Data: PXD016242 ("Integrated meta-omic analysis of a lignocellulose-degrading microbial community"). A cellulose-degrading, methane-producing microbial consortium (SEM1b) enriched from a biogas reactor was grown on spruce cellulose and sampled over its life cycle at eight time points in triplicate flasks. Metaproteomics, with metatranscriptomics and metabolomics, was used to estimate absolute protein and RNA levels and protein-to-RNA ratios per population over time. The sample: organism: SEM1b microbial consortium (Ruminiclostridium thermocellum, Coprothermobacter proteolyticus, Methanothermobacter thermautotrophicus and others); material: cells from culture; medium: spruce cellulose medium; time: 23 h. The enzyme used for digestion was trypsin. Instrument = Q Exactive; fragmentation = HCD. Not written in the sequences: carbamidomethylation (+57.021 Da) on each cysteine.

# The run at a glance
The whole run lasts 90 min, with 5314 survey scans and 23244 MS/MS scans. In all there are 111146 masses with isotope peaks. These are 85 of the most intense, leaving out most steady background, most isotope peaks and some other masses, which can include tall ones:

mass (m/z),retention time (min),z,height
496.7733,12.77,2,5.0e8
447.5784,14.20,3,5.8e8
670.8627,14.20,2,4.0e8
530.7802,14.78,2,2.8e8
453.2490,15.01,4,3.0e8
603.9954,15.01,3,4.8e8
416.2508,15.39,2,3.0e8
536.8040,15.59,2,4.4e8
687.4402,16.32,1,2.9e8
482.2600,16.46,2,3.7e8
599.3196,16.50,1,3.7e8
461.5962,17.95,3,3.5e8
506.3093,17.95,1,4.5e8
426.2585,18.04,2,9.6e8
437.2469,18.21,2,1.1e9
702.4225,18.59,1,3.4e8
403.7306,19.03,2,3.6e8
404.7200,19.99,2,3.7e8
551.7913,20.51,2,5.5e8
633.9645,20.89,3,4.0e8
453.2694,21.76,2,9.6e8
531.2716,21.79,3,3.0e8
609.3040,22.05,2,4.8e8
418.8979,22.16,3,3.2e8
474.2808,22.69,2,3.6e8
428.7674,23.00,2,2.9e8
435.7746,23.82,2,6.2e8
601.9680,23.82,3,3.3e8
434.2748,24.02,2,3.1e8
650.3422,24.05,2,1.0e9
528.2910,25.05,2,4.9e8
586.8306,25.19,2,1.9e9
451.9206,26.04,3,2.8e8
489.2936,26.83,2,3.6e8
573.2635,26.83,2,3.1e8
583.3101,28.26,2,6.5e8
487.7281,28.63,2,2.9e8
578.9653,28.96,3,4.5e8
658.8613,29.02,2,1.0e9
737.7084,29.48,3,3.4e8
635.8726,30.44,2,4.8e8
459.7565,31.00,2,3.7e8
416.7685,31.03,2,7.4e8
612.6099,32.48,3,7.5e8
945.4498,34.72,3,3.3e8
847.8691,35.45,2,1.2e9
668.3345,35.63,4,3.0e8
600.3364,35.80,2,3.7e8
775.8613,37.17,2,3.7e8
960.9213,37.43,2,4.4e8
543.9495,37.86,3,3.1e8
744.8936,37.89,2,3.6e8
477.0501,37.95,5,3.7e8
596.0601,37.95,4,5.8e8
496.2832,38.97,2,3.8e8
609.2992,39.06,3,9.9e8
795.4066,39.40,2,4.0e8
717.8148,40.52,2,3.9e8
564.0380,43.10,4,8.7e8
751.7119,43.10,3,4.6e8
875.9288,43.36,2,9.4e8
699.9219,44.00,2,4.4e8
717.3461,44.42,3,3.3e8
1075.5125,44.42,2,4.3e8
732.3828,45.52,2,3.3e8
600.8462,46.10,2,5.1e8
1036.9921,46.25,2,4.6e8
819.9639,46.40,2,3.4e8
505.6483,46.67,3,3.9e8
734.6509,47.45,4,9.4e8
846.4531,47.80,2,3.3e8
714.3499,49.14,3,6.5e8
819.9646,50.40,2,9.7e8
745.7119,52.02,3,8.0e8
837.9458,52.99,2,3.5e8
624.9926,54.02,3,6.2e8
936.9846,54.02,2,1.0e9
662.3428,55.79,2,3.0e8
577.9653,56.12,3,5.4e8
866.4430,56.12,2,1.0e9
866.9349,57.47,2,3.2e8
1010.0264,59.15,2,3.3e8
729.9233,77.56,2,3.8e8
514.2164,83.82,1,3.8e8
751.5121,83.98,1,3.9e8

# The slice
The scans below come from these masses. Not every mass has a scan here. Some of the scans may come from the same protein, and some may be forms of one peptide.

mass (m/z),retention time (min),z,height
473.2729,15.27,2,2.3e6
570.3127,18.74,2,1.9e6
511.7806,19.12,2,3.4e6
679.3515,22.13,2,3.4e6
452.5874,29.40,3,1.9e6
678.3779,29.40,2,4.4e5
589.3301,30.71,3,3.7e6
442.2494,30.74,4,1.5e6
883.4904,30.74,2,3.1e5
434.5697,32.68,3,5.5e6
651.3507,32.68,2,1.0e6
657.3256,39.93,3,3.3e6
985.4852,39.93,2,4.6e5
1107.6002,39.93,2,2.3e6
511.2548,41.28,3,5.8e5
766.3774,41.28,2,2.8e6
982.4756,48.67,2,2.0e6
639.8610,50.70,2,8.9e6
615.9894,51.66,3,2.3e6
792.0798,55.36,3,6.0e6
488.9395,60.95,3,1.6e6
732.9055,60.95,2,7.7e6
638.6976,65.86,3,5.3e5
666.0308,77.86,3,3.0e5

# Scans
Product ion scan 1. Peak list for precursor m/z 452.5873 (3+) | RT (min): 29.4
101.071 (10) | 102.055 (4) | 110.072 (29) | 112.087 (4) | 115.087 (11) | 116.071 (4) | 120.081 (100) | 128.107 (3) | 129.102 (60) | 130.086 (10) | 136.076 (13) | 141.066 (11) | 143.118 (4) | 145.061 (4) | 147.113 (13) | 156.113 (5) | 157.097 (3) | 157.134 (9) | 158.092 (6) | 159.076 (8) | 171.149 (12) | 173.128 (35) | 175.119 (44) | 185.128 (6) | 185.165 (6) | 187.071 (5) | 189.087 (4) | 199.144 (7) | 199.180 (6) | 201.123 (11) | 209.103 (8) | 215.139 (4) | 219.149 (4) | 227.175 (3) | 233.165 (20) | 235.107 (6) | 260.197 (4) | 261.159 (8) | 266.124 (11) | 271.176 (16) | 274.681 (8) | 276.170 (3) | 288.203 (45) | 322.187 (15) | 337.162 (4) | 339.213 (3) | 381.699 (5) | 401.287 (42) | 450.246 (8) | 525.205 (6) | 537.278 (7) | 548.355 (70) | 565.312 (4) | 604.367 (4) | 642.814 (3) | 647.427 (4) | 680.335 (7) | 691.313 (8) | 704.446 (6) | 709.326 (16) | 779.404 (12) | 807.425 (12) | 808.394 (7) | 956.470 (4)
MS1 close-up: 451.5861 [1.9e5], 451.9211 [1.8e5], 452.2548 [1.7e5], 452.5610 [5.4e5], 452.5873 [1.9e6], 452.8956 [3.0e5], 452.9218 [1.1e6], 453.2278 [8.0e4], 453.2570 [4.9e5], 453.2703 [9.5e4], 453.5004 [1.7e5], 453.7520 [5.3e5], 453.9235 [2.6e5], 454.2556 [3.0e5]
Assignments:
175.119: y1 +R
288.203: y2 +L
401.287: y3 +I
548.355: y4 +F
274.681: y4(2+)
647.427: y5 +V
704.446: y6 +G
185.128: b2 +LA
322.187: b3 +H
450.246: b4 +Q
537.278: b5 +S
709.326: b7 +N(+0.98)G
808.394: b8 +V
158.092: y1-NH3
271.176: y2-NH3
691.313: b7-H2O
157.134: a2
129.102: int(GV-CO)
157.097: int(GV)
199.180: int(IL-CO)
209.103: int(AH)
227.175: int(IL)
233.165: int(FI-CO)
261.159: int(FI)
266.124: int(HQ)
337.162: int(AHQ)
101.071: immonium Q
110.072: immonium H
112.087: immonium R-NH3
120.081: immonium F
Top candidate: LAHQSN(+0.98)GVFILR (prob. 0.99)

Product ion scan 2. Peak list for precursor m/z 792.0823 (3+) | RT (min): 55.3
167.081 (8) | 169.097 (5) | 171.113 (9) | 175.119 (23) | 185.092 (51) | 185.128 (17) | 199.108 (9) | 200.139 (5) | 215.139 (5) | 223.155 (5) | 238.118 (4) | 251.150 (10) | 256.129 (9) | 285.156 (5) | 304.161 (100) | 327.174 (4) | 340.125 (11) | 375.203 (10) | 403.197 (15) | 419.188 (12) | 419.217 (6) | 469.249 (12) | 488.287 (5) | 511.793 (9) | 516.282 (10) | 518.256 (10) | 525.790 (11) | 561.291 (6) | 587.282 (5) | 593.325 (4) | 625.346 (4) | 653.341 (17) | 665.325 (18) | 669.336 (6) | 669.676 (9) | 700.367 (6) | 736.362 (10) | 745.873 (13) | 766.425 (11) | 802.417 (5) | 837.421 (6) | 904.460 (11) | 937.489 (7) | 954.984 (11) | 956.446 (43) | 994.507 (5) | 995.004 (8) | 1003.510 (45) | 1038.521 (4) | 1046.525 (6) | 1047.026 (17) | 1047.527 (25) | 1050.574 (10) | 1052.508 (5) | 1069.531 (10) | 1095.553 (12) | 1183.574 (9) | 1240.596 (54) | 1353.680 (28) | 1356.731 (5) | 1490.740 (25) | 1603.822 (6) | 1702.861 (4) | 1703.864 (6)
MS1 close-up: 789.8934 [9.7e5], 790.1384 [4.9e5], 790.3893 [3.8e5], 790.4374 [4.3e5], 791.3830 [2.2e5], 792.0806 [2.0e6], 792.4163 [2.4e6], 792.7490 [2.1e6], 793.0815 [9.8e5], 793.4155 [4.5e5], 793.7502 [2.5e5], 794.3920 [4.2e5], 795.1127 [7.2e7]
Assignments:
175.119: y1 +R
304.161: y2 +E
419.188: y3 +D
518.256: y4 +V
665.325: y5 +F
736.362: y6 +A
956.446: y8 +YG
1069.531: y9 +L
1183.574: y10 +N
1240.596: y11 +G
1353.680: y12 +L
1490.740: y13 +H
745.873: y13(2+)
1603.822: y14 +I
802.417: y14(2+)
904.460: y16(2+) +GF
954.984: y17(2+) +T
1003.510: y18(2+) +P
1047.026: y19(2+) +S
1095.553: y20(2+) +P
185.128: b2 +LA
1052.508: y9-NH3
994.507: y18-H2O(2+)
995.004: y18-NH3(2+)
1038.521: y19-NH3(2+)
167.081: int(PS-H2O)
169.097: int(AP)
171.113: int(LG)
185.092: int(PS)
199.108: int(PT)
223.155: int(IH-CO)
238.118: int(APS-H2O)
251.150: int(IH)
256.129: int(APS)
285.156: int(LGN)
375.203: int(GAFV)
403.197: int(PTGF)
516.282: int(PTGFI)
587.282: int(PSPTGF)
653.341: int(PTGFIH)
1047.527: y19(2+)+i
Top candidate: LAPSPTGFIHLGNLYGAFVDER (prob. 0.99)

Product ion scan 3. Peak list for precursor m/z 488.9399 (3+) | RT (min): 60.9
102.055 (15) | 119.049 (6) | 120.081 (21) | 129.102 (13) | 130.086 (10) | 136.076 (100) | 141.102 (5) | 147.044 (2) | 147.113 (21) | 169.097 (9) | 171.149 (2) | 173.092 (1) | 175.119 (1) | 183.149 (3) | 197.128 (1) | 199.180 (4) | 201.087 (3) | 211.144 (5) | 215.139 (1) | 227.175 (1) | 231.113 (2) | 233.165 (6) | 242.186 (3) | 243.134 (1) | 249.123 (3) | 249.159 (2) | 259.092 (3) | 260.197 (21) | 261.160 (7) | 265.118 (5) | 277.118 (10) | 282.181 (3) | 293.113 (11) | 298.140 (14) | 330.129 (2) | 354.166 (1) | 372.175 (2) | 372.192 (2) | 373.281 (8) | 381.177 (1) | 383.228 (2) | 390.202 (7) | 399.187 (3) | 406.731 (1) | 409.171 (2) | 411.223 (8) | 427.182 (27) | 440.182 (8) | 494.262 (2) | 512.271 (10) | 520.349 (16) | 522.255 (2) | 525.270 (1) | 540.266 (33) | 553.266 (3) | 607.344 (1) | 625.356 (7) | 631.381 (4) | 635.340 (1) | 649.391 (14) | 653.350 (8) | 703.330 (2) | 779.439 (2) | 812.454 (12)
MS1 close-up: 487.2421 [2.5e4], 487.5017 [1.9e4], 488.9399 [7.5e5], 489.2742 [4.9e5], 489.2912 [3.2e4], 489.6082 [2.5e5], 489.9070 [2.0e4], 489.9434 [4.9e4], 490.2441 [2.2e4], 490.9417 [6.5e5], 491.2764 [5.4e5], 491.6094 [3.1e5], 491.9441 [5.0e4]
Assignments:
147.113: y1 +K
260.197: y2 +L
373.281: y3 +L
520.349: y4 +F
649.391: y5 +E
812.454: y6 +Y
406.731: y6(2+)
211.144: b2 +IP
282.181: b3 +A
411.223: b4 +E
540.266: b5 +E
653.350: b6 +I
129.102: y1-H2O
130.086: y1-NH3
242.186: y2-H2O
631.381: y5-H2O
522.255: b5-H2O
635.340: b6-H2O
183.149: a2
383.228: a4
512.271: a5
625.356: a6
141.102: int(PA-CO)
169.097: int(PA)
173.092: int(AE-CO)
199.180: int(LL-CO)
201.087: int(AE)
215.139: int(EI-CO)
227.175: int(LL)
233.165: int(FL-CO)
243.134: int(EI)
249.123: int(EF-CO)
259.092: int(EE)
261.160: int(FL)
265.118: int(YE-CO)
277.118: int(EF)
293.113: int(YE)
298.140: int(PAE)
330.129: int(AEE)
354.166: int(EEI-H2O)
372.175: int(EEI)
372.192: int(EFL-H2O)
390.202: int(EFL)
427.182: int(PAEE)
440.182: int(YEF)
553.266: int(IYEF)
703.330: int(PAEEIY)
102.055: immonium E
120.081: immonium F
136.076: immonium Y
Top candidate: IPAEEIYEFLLK (prob. 0.99)

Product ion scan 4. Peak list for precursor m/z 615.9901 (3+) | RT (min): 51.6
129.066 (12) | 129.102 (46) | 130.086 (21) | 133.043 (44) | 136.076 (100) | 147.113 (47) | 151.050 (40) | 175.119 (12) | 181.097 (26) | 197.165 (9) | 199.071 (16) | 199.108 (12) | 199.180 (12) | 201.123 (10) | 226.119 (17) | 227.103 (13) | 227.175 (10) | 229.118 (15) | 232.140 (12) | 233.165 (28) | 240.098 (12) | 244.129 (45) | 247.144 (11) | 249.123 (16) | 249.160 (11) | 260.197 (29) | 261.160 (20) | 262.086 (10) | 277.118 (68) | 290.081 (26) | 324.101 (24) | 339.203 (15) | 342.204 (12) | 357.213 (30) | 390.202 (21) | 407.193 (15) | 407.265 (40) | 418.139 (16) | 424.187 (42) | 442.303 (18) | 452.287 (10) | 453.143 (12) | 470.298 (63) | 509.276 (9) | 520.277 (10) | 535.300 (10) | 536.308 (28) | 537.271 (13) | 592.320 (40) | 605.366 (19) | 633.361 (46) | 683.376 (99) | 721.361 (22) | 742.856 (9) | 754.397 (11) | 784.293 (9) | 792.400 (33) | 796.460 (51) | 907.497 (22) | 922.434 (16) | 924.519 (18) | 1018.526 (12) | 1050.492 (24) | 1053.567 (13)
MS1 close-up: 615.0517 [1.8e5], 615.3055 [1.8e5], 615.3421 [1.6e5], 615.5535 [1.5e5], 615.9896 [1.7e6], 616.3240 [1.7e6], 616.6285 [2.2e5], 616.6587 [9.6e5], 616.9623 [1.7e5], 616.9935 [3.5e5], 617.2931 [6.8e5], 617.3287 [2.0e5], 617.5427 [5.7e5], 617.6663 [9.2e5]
Assignments:
147.113: y1 +K
260.197: y2 +I
407.265: y3 +F
536.308: y4 +E
683.376: y5 +F
796.460: y6 +I
924.519: y7 +Q
1053.567: y8 +E
244.129: b2 +KD
357.213: b3 +L
470.298: b4 +I
633.361: b5 +Y
922.434: b7 +CE
1050.492: b8 +Q
129.102: y1-H2O
130.086: y1-NH3
907.497: y7-NH3
226.119: b2-H2O
227.103: b2-NH3
339.203: b3-H2O
452.287: b4-H2O
442.303: a4
605.366: a5
199.180: int(LI-CO)
201.123: int(DL-CO)
227.175: int(LI)
229.118: int(DL)
233.165: int(IF-CO)
249.123: int(FE-CO)
261.160: int(IF)
262.086: int(CE-CO)
277.118: int(FE)
290.081: int(CE)
324.101: int(YC)
342.204: int(DLI)
390.202: int(IFE)
418.139: int(CEQ)
424.187: int(FEF)
453.143: int(YCE)
537.271: int(IFEF)
133.043: immonium C(cam)
136.076: immonium Y
Top candidate: KDLIYCEQIFEFIK (prob. 0.99)

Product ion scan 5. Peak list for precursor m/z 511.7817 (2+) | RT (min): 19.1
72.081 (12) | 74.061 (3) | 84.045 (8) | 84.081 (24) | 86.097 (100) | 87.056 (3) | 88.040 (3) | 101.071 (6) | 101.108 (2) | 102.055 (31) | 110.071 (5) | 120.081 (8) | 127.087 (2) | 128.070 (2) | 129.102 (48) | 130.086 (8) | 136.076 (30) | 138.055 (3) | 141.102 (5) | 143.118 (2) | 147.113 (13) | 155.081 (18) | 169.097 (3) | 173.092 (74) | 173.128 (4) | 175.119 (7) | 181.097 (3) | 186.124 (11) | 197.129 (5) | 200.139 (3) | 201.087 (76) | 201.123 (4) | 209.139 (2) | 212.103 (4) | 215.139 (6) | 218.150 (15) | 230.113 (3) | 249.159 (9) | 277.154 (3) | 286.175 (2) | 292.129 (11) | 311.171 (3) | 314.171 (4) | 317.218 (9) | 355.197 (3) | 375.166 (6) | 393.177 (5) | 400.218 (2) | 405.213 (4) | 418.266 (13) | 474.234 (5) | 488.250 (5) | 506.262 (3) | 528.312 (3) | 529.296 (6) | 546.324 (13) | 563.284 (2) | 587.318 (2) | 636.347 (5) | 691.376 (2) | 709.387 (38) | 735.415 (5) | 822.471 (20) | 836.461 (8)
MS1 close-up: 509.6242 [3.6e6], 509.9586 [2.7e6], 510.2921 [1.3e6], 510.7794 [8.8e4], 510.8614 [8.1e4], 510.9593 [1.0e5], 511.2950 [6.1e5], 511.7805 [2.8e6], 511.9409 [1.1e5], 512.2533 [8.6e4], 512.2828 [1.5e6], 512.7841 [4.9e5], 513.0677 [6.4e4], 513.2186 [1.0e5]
Assignments:
147.113: y1 +K
218.150: y2 +A
317.218: y3 +V
418.266: y4 +T
546.324: y5 +Q
709.387: y6 +Y
355.197: y6(2+)
822.471: y7 +I
201.087: b2 +AE
314.171: b3 +I
129.102: y1-H2O
130.086: y1-NH3
200.139: y2-H2O
201.123: y2-NH3
528.312: y5-H2O
529.296: y5-NH3
691.376: y6-H2O
173.092: a2
286.175: a3
212.103: int(QT-H2O)
230.113: int(QT)
249.159: int(IY-CO)
277.154: int(IY)
292.129: int(YQ)
375.166: int(YQT-H2O)
393.177: int(YQT)
400.218: int(QTVA)
405.213: int(IYQ)
506.262: int(IYQT)
72.081: immonium V
74.061: immonium T
84.045: immonium E-H2O
84.081: immonium K-NH3
86.097: immonium L/I
101.071: immonium Q
101.108: immonium K
102.055: immonium E
136.076: immonium Y
Top candidate: AEIYQTVAK (prob. 0.99)

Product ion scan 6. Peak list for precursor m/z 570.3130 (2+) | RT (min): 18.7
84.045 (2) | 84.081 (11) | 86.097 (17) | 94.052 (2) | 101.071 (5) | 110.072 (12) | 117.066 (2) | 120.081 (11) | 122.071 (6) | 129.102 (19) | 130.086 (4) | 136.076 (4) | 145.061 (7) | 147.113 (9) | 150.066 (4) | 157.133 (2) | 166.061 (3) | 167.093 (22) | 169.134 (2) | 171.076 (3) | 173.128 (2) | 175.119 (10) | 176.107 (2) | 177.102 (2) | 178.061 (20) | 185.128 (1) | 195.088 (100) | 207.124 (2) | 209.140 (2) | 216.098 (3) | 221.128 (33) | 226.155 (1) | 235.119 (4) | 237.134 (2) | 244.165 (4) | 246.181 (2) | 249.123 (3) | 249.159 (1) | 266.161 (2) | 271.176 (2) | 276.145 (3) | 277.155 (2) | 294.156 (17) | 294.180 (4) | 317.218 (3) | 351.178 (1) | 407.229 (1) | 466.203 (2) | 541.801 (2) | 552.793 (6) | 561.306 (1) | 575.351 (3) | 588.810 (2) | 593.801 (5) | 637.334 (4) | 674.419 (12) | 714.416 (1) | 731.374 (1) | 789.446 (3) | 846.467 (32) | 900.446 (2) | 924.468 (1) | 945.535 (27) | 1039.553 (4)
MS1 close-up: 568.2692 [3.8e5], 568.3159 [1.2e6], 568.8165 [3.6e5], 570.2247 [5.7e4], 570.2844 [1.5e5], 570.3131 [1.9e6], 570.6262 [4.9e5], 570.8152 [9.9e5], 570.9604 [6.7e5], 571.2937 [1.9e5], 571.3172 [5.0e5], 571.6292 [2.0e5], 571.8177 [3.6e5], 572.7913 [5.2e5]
Assignments:
175.119: y1 +R
575.351: y5
674.419: y6 +V
789.446: y7 +D
846.467: y8 +G
945.535: y9 +V
541.801: y10(2+) +H
195.088: b2 +GH
294.156: b3 +V
351.178: b4 +G
466.203: b5 +D
271.176: y2-NH3
276.145: b3-H2O
167.093: a2
266.161: a3
561.306: p-H2O(2+)
209.140: int(HV-CO)
237.134: int(HV)
86.097: immonium L/I
110.072: immonium H
Top candidate: GHVGDVSTVIR (prob. 0.99)

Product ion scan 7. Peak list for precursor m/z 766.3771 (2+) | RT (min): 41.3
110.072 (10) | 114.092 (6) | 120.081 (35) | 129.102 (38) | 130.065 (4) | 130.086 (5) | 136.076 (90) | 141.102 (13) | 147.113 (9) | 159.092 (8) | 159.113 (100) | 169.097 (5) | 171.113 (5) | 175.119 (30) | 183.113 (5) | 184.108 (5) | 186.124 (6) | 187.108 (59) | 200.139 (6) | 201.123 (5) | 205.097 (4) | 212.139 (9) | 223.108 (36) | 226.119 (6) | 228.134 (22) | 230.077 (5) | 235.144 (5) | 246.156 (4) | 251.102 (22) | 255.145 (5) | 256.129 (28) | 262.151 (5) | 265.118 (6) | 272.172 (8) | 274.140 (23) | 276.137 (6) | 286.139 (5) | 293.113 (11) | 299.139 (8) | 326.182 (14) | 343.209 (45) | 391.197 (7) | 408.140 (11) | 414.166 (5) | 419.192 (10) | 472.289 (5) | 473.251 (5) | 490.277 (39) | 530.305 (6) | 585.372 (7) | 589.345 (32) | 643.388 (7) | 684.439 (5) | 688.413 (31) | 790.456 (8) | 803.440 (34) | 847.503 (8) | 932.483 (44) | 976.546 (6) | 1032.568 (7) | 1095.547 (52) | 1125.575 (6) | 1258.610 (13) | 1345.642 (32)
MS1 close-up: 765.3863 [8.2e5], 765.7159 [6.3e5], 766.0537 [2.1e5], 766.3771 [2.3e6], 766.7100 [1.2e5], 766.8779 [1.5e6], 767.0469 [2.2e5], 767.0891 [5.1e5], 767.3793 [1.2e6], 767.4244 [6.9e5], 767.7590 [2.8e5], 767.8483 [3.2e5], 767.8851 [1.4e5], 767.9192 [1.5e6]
Assignments:
175.119: y1 +R
246.156: y2 +A
343.209: y3 +P
490.277: y4 +F
589.345: y5 +V
688.413: y6 +V
803.440: y7 +D
932.483: y8 +E
1095.547: y9 +Y
1258.610: y10 +Y
1345.642: y11 +S
187.108: b2 +SV
274.140: b3 +S
326.182: y3-NH3
473.251: y4-NH3
169.097: b2-H2O
256.129: b3-H2O
419.192: b4-H2O
159.113: a2
223.108: int(SY-CO)
251.102: int(SY)
265.118: int(YE-CO)
293.113: int(YE)
408.140: int(YED)
414.166: int(SYY)
120.081: immonium F
136.076: immonium Y
Top candidate: SVSYYEDVVFPAR (prob. 0.99)

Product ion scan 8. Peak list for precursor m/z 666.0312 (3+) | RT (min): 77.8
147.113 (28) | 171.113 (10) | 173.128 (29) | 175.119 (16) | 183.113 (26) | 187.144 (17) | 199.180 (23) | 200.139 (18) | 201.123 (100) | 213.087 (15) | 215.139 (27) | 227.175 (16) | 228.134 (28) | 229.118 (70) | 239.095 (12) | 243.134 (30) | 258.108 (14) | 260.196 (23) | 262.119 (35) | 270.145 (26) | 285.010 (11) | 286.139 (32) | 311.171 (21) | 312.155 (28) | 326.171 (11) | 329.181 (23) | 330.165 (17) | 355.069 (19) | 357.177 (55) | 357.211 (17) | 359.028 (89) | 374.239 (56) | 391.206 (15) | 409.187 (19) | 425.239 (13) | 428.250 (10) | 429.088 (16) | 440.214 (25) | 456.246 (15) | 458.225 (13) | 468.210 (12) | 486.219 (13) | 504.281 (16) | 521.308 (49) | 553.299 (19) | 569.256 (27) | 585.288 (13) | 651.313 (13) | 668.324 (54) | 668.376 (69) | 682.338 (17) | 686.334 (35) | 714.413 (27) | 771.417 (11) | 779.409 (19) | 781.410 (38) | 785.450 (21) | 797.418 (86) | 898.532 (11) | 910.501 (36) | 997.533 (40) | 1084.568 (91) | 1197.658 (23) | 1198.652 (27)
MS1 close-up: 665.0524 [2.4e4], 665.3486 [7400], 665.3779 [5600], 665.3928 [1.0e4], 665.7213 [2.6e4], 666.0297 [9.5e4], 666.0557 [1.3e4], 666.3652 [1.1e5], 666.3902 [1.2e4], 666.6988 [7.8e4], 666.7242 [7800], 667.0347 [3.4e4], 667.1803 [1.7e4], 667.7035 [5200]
Assignments:
147.113: y1 +K
260.196: y2 +L
374.239: y3 +N
521.308: y4 +F
668.376: y5 +F
797.418: y6 +E
910.501: y7 +L
997.533: y8 +S
1084.568: y9 +S
1197.658: y10 +I
229.118: b2 +VE
286.139: b3 +G
357.177: b4 +A
456.246: b5 +V
585.288: b6 +E
686.334: b7 +T
357.211: y3-NH3
504.281: y4-NH3
779.409: y6-H2O
668.324: b7-H2O
781.410: b8-H2O
201.123: a2
329.181: a4
428.250: a5
171.113: int(AV)
187.144: int(TI-CO)
199.180: int(II-CO)
200.139: int(NL-CO)
215.139: int(TI)
227.175: int(II)
228.134: int(NL)
243.134: int(LE)
258.108: int(EGA)
262.119: int(FN)
312.155: int(VET-H2O)
330.165: int(VET)
409.187: int(FFN)
1198.652: y10+i
Top candidate: VEGAVETIISSLEFFNLK (prob. 0.99)

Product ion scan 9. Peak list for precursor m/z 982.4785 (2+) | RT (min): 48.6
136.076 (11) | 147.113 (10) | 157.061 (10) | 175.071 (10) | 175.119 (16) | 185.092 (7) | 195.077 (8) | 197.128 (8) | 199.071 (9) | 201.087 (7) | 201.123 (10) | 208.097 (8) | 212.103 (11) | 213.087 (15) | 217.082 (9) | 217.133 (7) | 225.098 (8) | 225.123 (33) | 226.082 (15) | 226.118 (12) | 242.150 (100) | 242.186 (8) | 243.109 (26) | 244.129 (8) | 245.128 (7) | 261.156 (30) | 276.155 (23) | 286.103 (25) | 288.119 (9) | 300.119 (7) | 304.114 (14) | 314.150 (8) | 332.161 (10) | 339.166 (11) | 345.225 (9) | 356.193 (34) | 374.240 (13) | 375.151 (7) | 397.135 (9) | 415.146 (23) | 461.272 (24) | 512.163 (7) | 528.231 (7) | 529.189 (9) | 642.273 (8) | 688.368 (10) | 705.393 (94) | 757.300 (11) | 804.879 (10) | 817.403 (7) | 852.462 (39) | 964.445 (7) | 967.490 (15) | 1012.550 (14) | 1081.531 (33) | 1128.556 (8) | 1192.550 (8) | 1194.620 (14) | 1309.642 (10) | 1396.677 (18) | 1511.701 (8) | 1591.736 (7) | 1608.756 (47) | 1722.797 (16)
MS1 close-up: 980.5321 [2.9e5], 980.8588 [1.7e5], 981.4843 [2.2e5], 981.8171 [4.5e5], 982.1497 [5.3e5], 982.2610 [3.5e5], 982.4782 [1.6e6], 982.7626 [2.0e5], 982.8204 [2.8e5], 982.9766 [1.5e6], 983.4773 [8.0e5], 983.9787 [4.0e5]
Assignments:
147.113: y1 +K
261.156: y2 +N
374.240: y3 +L
461.272: y4 +S
705.393: y6 +PF
852.462: y7 +F
967.490: y8 +D
1081.531: y9 +N
1194.620: y10 +I
1309.642: y11 +D
1396.677: y12 +S
1511.701: y13 +D
1608.756: y14 +P
804.879: y14(2+)
1722.797: y15 +N
242.150: b2 +IQ
356.193: b3 +N
244.129: y2-NH3
688.368: y6-NH3
1591.736: y14-NH3
225.123: b2-NH3
339.166: b3-NH3
185.092: int(PD-CO)
201.123: int(SL)
212.103: int(NP)
213.087: int(PD)
217.133: int(FP-CO)
243.109: int(QN)
245.128: int(FP)
300.119: int(PDS)
314.150: int(PFS-H2O)
332.161: int(PFS)
415.146: int(PDSD)
528.231: int(PDSDI)
642.273: int(PDSDIN)
Top candidate: IQNPDSDINDFPFSLNK (prob. 0.99)

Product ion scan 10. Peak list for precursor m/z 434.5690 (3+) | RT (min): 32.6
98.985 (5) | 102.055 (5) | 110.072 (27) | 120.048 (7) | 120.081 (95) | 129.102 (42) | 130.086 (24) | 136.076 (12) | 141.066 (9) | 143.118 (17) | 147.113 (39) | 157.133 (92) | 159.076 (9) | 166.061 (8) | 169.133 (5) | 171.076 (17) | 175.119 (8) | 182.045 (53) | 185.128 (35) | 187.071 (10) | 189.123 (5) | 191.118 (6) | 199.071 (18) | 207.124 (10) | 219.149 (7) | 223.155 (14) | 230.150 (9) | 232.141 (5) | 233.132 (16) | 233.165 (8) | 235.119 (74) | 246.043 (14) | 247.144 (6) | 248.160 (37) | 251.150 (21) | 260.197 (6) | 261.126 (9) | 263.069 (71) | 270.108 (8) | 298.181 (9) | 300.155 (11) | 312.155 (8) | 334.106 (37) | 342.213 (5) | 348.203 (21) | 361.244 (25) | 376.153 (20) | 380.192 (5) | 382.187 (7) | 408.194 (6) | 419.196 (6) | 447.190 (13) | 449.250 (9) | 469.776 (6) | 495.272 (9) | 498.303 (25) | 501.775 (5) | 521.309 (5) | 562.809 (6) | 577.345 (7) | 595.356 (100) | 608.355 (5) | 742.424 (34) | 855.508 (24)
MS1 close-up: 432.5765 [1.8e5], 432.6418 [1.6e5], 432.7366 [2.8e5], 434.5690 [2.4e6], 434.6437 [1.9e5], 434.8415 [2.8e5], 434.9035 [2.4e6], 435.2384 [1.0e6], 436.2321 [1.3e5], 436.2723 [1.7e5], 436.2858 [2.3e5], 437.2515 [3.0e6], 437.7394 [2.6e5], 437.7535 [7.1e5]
Assignments:
147.113: y1 +K
248.160: y2 +T
361.244: y3 +I
498.303: y4 +H
595.356: y5 +P
298.181: y5(2+)
742.424: y6 +F
855.508: y7 +L
501.775: y8(2+) +M(+15.99)
185.128: b2 +LA
300.155: b3 +D
447.190: b4 +M(+15.99)
129.102: y1-H2O
130.086: y1-NH3
230.150: y2-H2O
577.345: y5-H2O
469.776: y8-CH4SO(2+)
157.133: a2
419.196: a4
159.076: int(AD-CO)
187.071: int(AD)
207.124: int(PH-CO)
223.155: int(HI-CO)
233.132: int(M(+15.99)L-CO)
235.119: int(PH)
251.150: int(HI)
261.126: int(M(+15.99)L)
263.069: int(DM(+15.99))
334.106: int(ADM(+15.99))
348.203: int(PHI)
376.153: int(DM(+15.99)L)
382.187: int(FPH)
408.194: int(M(+15.99)LF)
449.250: int(PHIT)
495.272: int(LFPH)
110.072: immonium H
120.081: immonium F
Top candidate: LADM(+15.99)LFPHITK (prob. 0.99)

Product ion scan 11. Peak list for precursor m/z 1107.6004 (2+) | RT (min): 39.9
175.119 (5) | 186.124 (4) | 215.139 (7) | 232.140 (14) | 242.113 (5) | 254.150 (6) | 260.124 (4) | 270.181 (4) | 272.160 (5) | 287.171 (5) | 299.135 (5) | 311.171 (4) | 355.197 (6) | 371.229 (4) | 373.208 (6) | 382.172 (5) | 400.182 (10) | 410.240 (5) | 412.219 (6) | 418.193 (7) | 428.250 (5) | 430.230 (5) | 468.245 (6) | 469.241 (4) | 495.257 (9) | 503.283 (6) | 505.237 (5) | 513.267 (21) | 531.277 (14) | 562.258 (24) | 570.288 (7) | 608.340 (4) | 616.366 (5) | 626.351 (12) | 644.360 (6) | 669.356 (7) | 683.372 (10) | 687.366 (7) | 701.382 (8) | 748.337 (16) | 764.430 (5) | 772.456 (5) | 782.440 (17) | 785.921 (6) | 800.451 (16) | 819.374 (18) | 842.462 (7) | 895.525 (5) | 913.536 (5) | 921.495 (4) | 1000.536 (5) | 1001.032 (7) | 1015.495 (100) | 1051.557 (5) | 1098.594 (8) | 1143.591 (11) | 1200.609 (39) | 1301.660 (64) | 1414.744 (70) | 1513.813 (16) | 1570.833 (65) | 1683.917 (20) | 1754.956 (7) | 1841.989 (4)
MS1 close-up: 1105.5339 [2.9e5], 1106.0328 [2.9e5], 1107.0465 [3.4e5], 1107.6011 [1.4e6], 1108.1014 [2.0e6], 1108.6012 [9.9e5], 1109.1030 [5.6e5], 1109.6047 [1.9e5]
Assignments: no ion series assigned
Top candidate: no peptide assigned

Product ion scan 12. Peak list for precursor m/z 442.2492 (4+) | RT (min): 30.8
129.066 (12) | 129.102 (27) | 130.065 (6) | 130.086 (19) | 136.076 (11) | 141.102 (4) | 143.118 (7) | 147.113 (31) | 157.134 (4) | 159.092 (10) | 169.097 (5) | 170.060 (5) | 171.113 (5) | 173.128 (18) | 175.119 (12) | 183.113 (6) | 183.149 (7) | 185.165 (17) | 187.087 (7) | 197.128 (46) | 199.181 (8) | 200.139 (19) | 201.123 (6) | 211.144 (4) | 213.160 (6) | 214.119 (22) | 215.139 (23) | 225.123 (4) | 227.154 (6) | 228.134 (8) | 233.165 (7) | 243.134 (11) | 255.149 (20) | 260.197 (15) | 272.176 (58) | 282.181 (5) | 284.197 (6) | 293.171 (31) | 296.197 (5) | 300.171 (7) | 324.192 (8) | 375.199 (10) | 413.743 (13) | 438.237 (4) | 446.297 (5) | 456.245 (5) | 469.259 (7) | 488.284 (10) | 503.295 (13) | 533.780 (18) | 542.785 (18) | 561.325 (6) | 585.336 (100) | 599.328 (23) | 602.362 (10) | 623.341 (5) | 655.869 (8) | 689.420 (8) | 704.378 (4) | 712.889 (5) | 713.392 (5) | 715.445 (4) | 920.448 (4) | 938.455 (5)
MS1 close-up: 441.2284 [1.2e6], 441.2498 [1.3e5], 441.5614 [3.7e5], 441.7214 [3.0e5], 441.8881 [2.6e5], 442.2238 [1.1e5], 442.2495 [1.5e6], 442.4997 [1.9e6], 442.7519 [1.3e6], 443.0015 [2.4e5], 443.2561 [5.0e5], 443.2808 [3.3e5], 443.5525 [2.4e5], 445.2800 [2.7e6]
Assignments:
147.113: y1 +K
260.197: y2 +I
446.297: y4 +SV
561.325: y5 +D
689.420: y6 +K
413.743: y7(2+) +H
542.785: y9(2+) +EE
599.328: y10(2+) +L
655.869: y11(2+) +L
712.889: y12(2+) +N
243.134: b2 +EI
456.245: b4 +VN
129.102: y1-H2O
130.086: y1-NH3
469.259: y8-H2O(2+)
533.780: y9-H2O(2+)
704.378: y12-NH3(2+)
225.123: b2-H2O
324.192: b3-H2O
438.237: b4-H2O
215.139: a2
713.392: y12(2+)+i
Top candidate: EIVNLLEEHKDSVIK (prob. 0.99)

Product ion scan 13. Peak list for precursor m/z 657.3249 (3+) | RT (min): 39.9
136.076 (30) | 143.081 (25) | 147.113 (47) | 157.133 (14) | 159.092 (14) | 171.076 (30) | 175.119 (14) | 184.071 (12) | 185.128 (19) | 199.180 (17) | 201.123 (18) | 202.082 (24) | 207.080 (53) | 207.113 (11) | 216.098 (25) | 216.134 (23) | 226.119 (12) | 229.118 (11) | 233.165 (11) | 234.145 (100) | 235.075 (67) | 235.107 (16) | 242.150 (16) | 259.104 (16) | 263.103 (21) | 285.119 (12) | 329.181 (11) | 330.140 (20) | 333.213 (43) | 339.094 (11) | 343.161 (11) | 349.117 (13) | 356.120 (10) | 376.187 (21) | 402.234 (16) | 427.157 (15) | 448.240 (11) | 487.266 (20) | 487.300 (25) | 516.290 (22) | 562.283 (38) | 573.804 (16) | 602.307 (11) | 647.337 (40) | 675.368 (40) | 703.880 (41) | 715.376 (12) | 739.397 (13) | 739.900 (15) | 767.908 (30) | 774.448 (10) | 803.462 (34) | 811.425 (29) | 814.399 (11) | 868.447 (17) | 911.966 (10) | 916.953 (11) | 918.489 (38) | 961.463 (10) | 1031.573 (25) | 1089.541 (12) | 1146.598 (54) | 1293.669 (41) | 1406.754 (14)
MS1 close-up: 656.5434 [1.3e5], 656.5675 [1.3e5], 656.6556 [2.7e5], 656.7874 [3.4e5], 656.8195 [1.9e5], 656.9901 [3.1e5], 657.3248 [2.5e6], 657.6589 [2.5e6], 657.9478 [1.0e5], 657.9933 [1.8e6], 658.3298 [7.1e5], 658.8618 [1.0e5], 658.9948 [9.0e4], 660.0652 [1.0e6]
Assignments:
147.113: y1 +K
234.145: y2 +S
333.213: y3 +V
448.240: y4 +D
562.283: y5 +N
675.368: y6 +L
803.462: y7 +K
402.234: y7(2+)
918.489: y8 +D
1031.573: y9 +L
516.290: y9(2+)
1146.598: y10 +D
573.804: y10(2+)
1293.669: y11 +F
647.337: y11(2+)
1406.754: y12 +L
703.880: y12(2+)
739.397: y13(2+) +A
767.908: y14(2+) +G
811.425: y15(2+) +S
868.447: y16(2+) +N
911.966: y17(2+) +S
235.075: b2 +M(+15.99)S
349.117: b3 +N
216.134: y2-H2O
329.181: y6-H2O(2+)
171.076: b2-CH4SO
285.119: b3-CH4SO
207.080: a2
157.133: int(AL-CO)
184.071: int(SN-H2O)
185.128: int(AL)
201.123: int(DL-CO)
202.082: int(SN)
216.098: int(SGA)
229.118: int(DL)
235.107: int(FD-CO)
242.150: int(GAL)
259.104: int(NSG)
263.103: int(FD)
330.140: int(NSGA)
343.161: int(LND)
376.187: int(LFD)
739.900: y13(2+)+i
Top candidate: M(+15.99)SNSGALFDLDKLNDVSK (prob. 0.99)

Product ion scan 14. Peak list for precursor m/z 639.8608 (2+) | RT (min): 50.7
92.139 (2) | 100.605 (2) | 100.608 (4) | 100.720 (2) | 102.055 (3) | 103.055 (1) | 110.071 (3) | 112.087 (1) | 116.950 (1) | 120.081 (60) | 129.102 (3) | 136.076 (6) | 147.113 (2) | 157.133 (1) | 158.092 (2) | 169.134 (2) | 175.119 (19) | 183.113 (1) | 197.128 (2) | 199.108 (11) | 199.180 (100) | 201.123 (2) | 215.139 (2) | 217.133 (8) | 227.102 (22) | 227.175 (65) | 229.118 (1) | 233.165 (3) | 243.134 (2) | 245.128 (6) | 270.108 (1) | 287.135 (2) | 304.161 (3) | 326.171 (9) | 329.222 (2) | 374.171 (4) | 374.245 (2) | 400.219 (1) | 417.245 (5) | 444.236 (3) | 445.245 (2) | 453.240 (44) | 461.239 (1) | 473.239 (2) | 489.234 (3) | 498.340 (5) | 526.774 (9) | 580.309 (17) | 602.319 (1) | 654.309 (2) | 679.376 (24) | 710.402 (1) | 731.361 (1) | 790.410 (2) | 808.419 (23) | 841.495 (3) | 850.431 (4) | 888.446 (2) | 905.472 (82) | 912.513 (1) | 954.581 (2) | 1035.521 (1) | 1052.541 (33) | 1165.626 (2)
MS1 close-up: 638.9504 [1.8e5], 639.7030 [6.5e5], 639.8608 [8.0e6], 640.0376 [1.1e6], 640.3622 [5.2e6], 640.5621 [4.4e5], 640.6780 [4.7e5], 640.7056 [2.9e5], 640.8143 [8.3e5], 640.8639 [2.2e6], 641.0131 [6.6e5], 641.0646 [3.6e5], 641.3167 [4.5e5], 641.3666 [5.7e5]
Assignments:
175.119: y1 +R
304.161: y2 +E
417.245: y3 +L
580.309: y4 +Y
679.376: y5 +V
808.419: y6 +E
905.472: y7 +P
453.240: y7(2+)
1052.541: y8 +F
526.774: y8(2+)
1165.626: y9 +I
227.175: b2 +LI
374.245: b3 +F
158.092: y1-NH3
287.135: y2-NH3
400.219: y3-NH3
790.410: y6-H2O
888.446: y7-NH3
444.236: y7-H2O(2+)
1035.521: y8-NH3
199.180: a2
199.108: int(PE-CO)
201.123: int(EV-CO)
215.139: int(LE-CO)
217.133: int(FP-CO)
227.102: int(PE)
229.118: int(EV)
243.134: int(LE)
245.128: int(FP)
326.171: int(PEV)
374.171: int(FPE)
473.239: int(FPEV)
489.234: int(PEVY)
602.319: int(PEVYL)
731.361: int(PEVYLE)
102.055: immonium E
112.087: immonium R-NH3
120.081: immonium F
136.076: immonium Y
Top candidate: LIFPEVYLER (prob. 0.99)

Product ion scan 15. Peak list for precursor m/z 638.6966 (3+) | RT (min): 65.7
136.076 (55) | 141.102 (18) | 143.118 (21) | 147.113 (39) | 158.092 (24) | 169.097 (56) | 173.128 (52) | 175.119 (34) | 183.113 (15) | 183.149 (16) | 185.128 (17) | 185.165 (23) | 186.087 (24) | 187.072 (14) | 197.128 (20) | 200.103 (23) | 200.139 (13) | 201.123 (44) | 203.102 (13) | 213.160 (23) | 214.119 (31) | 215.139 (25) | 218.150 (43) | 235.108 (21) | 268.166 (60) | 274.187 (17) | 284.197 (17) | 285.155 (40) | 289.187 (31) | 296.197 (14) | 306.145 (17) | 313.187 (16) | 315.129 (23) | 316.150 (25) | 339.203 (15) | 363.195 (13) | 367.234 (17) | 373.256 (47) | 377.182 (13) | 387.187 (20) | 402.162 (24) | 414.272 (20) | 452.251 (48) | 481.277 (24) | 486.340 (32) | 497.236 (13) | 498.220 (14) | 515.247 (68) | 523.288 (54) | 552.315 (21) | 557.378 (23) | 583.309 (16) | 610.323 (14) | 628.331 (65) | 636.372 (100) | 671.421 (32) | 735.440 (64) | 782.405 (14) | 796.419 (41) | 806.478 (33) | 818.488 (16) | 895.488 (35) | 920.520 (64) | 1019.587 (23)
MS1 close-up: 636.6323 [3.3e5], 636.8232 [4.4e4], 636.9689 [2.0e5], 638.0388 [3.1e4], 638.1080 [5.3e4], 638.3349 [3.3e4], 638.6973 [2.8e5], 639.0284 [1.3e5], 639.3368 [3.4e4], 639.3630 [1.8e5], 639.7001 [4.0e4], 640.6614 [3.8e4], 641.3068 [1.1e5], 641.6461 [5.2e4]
Assignments:
147.113: y1 +K
218.150: y2 +A
289.187: y3 +A
452.251: y4 +Y
523.288: y5 +A
636.372: y6 +I
735.440: y7 +V
806.478: y8 +A
920.520: y9 +N
1019.587: y10 +V
201.123: b2 +LS
316.150: b3 +D
387.187: b4 +A
515.247: b5 +Q
628.331: b6 +I
796.419: b8 +PA
895.488: b9 +V
200.139: y2-H2O
183.113: b2-H2O
497.236: b5-H2O
498.220: b5-NH3
610.323: b6-H2O
173.128: a2
141.102: int(PA-CO)
158.092: int(NA-CO)
169.097: int(PA)
185.128: int(IA)
185.165: int(VI-CO)
186.087: int(NA)
187.072: int(DA)
200.103: int(AQ)
213.160: int(VI)
214.119: int(VN)
235.108: int(AY)
268.166: int(PAV)
284.197: int(AVI)
285.155: int(VNA)
306.145: int(AYA)
313.187: int(AQI)
315.129: int(DAQ)
339.203: int(QIP)
367.234: int(PAVV)
377.182: int(AYAA)
402.162: int(SDAQ)
481.277: int(PAVVN)
552.315: int(PAVVNA)
136.076: immonium Y
Top candidate: LSDAQIPAVVNAVIAYAAK (prob. 0.99)

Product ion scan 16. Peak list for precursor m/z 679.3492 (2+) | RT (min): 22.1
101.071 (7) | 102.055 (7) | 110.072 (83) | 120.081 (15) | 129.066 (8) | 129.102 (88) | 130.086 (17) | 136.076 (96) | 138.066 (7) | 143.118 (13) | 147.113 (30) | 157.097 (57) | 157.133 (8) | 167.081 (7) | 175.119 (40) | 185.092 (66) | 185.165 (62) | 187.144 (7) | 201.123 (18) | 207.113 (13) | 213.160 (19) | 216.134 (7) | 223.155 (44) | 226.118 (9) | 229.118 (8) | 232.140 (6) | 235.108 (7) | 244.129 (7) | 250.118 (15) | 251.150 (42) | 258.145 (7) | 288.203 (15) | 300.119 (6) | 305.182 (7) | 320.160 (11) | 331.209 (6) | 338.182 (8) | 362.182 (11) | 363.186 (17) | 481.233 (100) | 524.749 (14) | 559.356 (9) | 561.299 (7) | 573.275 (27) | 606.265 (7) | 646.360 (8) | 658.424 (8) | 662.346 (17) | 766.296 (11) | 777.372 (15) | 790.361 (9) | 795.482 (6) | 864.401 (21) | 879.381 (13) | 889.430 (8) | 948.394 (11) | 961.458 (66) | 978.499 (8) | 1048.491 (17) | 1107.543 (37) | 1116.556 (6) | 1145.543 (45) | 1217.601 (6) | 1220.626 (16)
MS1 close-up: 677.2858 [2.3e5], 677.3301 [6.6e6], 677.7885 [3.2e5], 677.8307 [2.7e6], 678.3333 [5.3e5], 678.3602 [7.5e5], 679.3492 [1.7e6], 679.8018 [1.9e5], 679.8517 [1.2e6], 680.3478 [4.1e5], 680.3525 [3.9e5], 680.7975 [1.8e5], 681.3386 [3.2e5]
Assignments:
175.119: y1 +R
288.203: y2 +I
978.499: y8
1107.543: y9 +E
1220.626: y10 +L
251.150: b2 +HL
362.182: b3-H2O
223.155: a2
102.055: immonium E
110.072: immonium H
120.081: immonium F
Top candidate: HLENNESFVIR (prob. 0.85)

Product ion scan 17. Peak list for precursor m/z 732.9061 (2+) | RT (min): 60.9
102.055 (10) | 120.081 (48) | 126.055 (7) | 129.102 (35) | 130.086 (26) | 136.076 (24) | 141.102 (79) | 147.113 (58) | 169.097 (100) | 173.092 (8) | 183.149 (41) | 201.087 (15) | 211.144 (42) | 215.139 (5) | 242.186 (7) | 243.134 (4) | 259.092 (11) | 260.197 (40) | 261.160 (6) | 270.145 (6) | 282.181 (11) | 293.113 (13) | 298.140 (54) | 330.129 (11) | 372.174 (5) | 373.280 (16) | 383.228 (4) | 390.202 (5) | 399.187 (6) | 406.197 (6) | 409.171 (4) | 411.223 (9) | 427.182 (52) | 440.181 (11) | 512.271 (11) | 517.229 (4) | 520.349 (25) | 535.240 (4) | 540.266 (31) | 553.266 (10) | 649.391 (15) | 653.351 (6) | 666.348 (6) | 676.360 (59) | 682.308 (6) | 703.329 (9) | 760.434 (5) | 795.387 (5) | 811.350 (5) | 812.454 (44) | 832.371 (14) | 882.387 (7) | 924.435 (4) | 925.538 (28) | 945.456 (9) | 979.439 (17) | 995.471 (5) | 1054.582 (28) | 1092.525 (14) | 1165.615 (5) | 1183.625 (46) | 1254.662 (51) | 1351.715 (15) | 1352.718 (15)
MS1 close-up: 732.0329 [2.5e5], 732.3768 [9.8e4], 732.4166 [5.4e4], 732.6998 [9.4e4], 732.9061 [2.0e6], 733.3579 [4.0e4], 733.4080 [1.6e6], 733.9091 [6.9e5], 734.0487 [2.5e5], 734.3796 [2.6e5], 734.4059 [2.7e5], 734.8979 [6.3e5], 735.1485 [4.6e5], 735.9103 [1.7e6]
The same neutral mass as scan 3, at another charge and at about the same time. Shared peaks include scan 3's b5, b6, y1, y2, y3, y4, y5 and y6.
Assignments:
147.113: y1 +K
260.197: y2 +L
373.280: y3 +L
520.349: y4 +F
649.391: y5 +E
812.454: y6 +Y
925.538: y7 +I
1054.582: y8 +E
1183.625: y9 +E
1254.662: y10 +A
1351.715: y11 +P
676.360: y11(2+)
211.144: b2 +IP
282.181: b3 +A
411.223: b4 +E
540.266: b5 +E
653.351: b6 +I
945.456: b8 +YE
1092.525: b9 +F
129.102: y1-H2O
130.086: y1-NH3
242.186: y2-H2O
1165.615: y9-H2O
183.149: a2
383.228: a4
512.271: a5
141.102: int(PA-CO)
169.097: int(PA)
173.092: int(AE-CO)
201.087: int(AE)
215.139: int(EI-CO)
243.134: int(EI)
259.092: int(EE)
261.160: int(FL)
293.113: int(YE)
298.140: int(PAE)
330.129: int(AEE)
372.174: int(EEI)
390.202: int(EFL)
406.197: int(EIY)
427.182: int(PAEE)
440.181: int(YEF)
535.240: int(EEIY)
553.266: int(IYEF)
703.329: int(PAEEIY)
102.055: immonium E
120.081: immonium F
136.076: immonium Y
1352.718: y11+i
Top candidate: IPAEEIYEFLLK (prob. 0.99)

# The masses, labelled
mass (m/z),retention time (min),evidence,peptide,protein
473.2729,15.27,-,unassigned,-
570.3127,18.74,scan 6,GHVGDVSTVIR,gltX
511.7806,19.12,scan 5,AEIYQTVAK,gltX
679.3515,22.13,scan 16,HLENNESFVIR,gltX
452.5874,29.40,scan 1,LAHQSN(+0.98)GVFILR,gltX
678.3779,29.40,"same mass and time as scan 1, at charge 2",LAHQSN(+0.98)GVFILR,gltX
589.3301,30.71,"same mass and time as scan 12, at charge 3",EIVNLLEEHKDSVIK,gltX
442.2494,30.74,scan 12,EIVNLLEEHKDSVIK,gltX
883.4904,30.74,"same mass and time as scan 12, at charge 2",EIVNLLEEHKDSVIK,gltX
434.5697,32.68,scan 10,LADM(+15.99)LFPHITK,gltX
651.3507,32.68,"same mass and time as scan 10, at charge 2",LADM(+15.99)LFPHITK,gltX
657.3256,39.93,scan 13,M(+15.99)SNSGALFDLDKLNDVSK,gltX
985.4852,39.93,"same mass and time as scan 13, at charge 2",M(+15.99)SNSGALFDLDKLNDVSK,gltX
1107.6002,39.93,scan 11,unassigned,-
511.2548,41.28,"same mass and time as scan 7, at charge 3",SVSYYEDVVFPAR,gltX
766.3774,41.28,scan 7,SVSYYEDVVFPAR,gltX
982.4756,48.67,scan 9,IQNPDSDINDFPFSLNK,gltX
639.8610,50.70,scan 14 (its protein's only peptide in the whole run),LIFPEVYLER,DUF1015 domain-containing protein (L7VNP0) (rests on one peptide)
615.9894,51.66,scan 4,KDLIYCEQIFEFIK,gltX
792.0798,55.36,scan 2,LAPSPTGFIHLGNLYGAFVDER,gltX
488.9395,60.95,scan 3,IPAEEIYEFLLK,gltX
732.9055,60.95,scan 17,IPAEEIYEFLLK,gltX
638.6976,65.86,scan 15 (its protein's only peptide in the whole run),LSDAQIPAVVNAVIAYAAK,Uncharacterized protein (A3DJY2) (rests on one peptide)
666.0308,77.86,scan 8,VEGAVETIISSLEFFNLK,gltX

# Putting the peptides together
- Scans 1, 2, 3, 4, 5, 6, 7, 8, 9, 10, 12, 13, 16 and 17: 13 peptides of Glutamate--tRNA ligase (gltX, A3DD54, Acetivibrio thermocellus). These scans cover residues 6-29, 40-73, 83-100, 123-131, 183-193, 334-368, 374-385, 393-407, 420-433 and 504-514 of its 546 residues.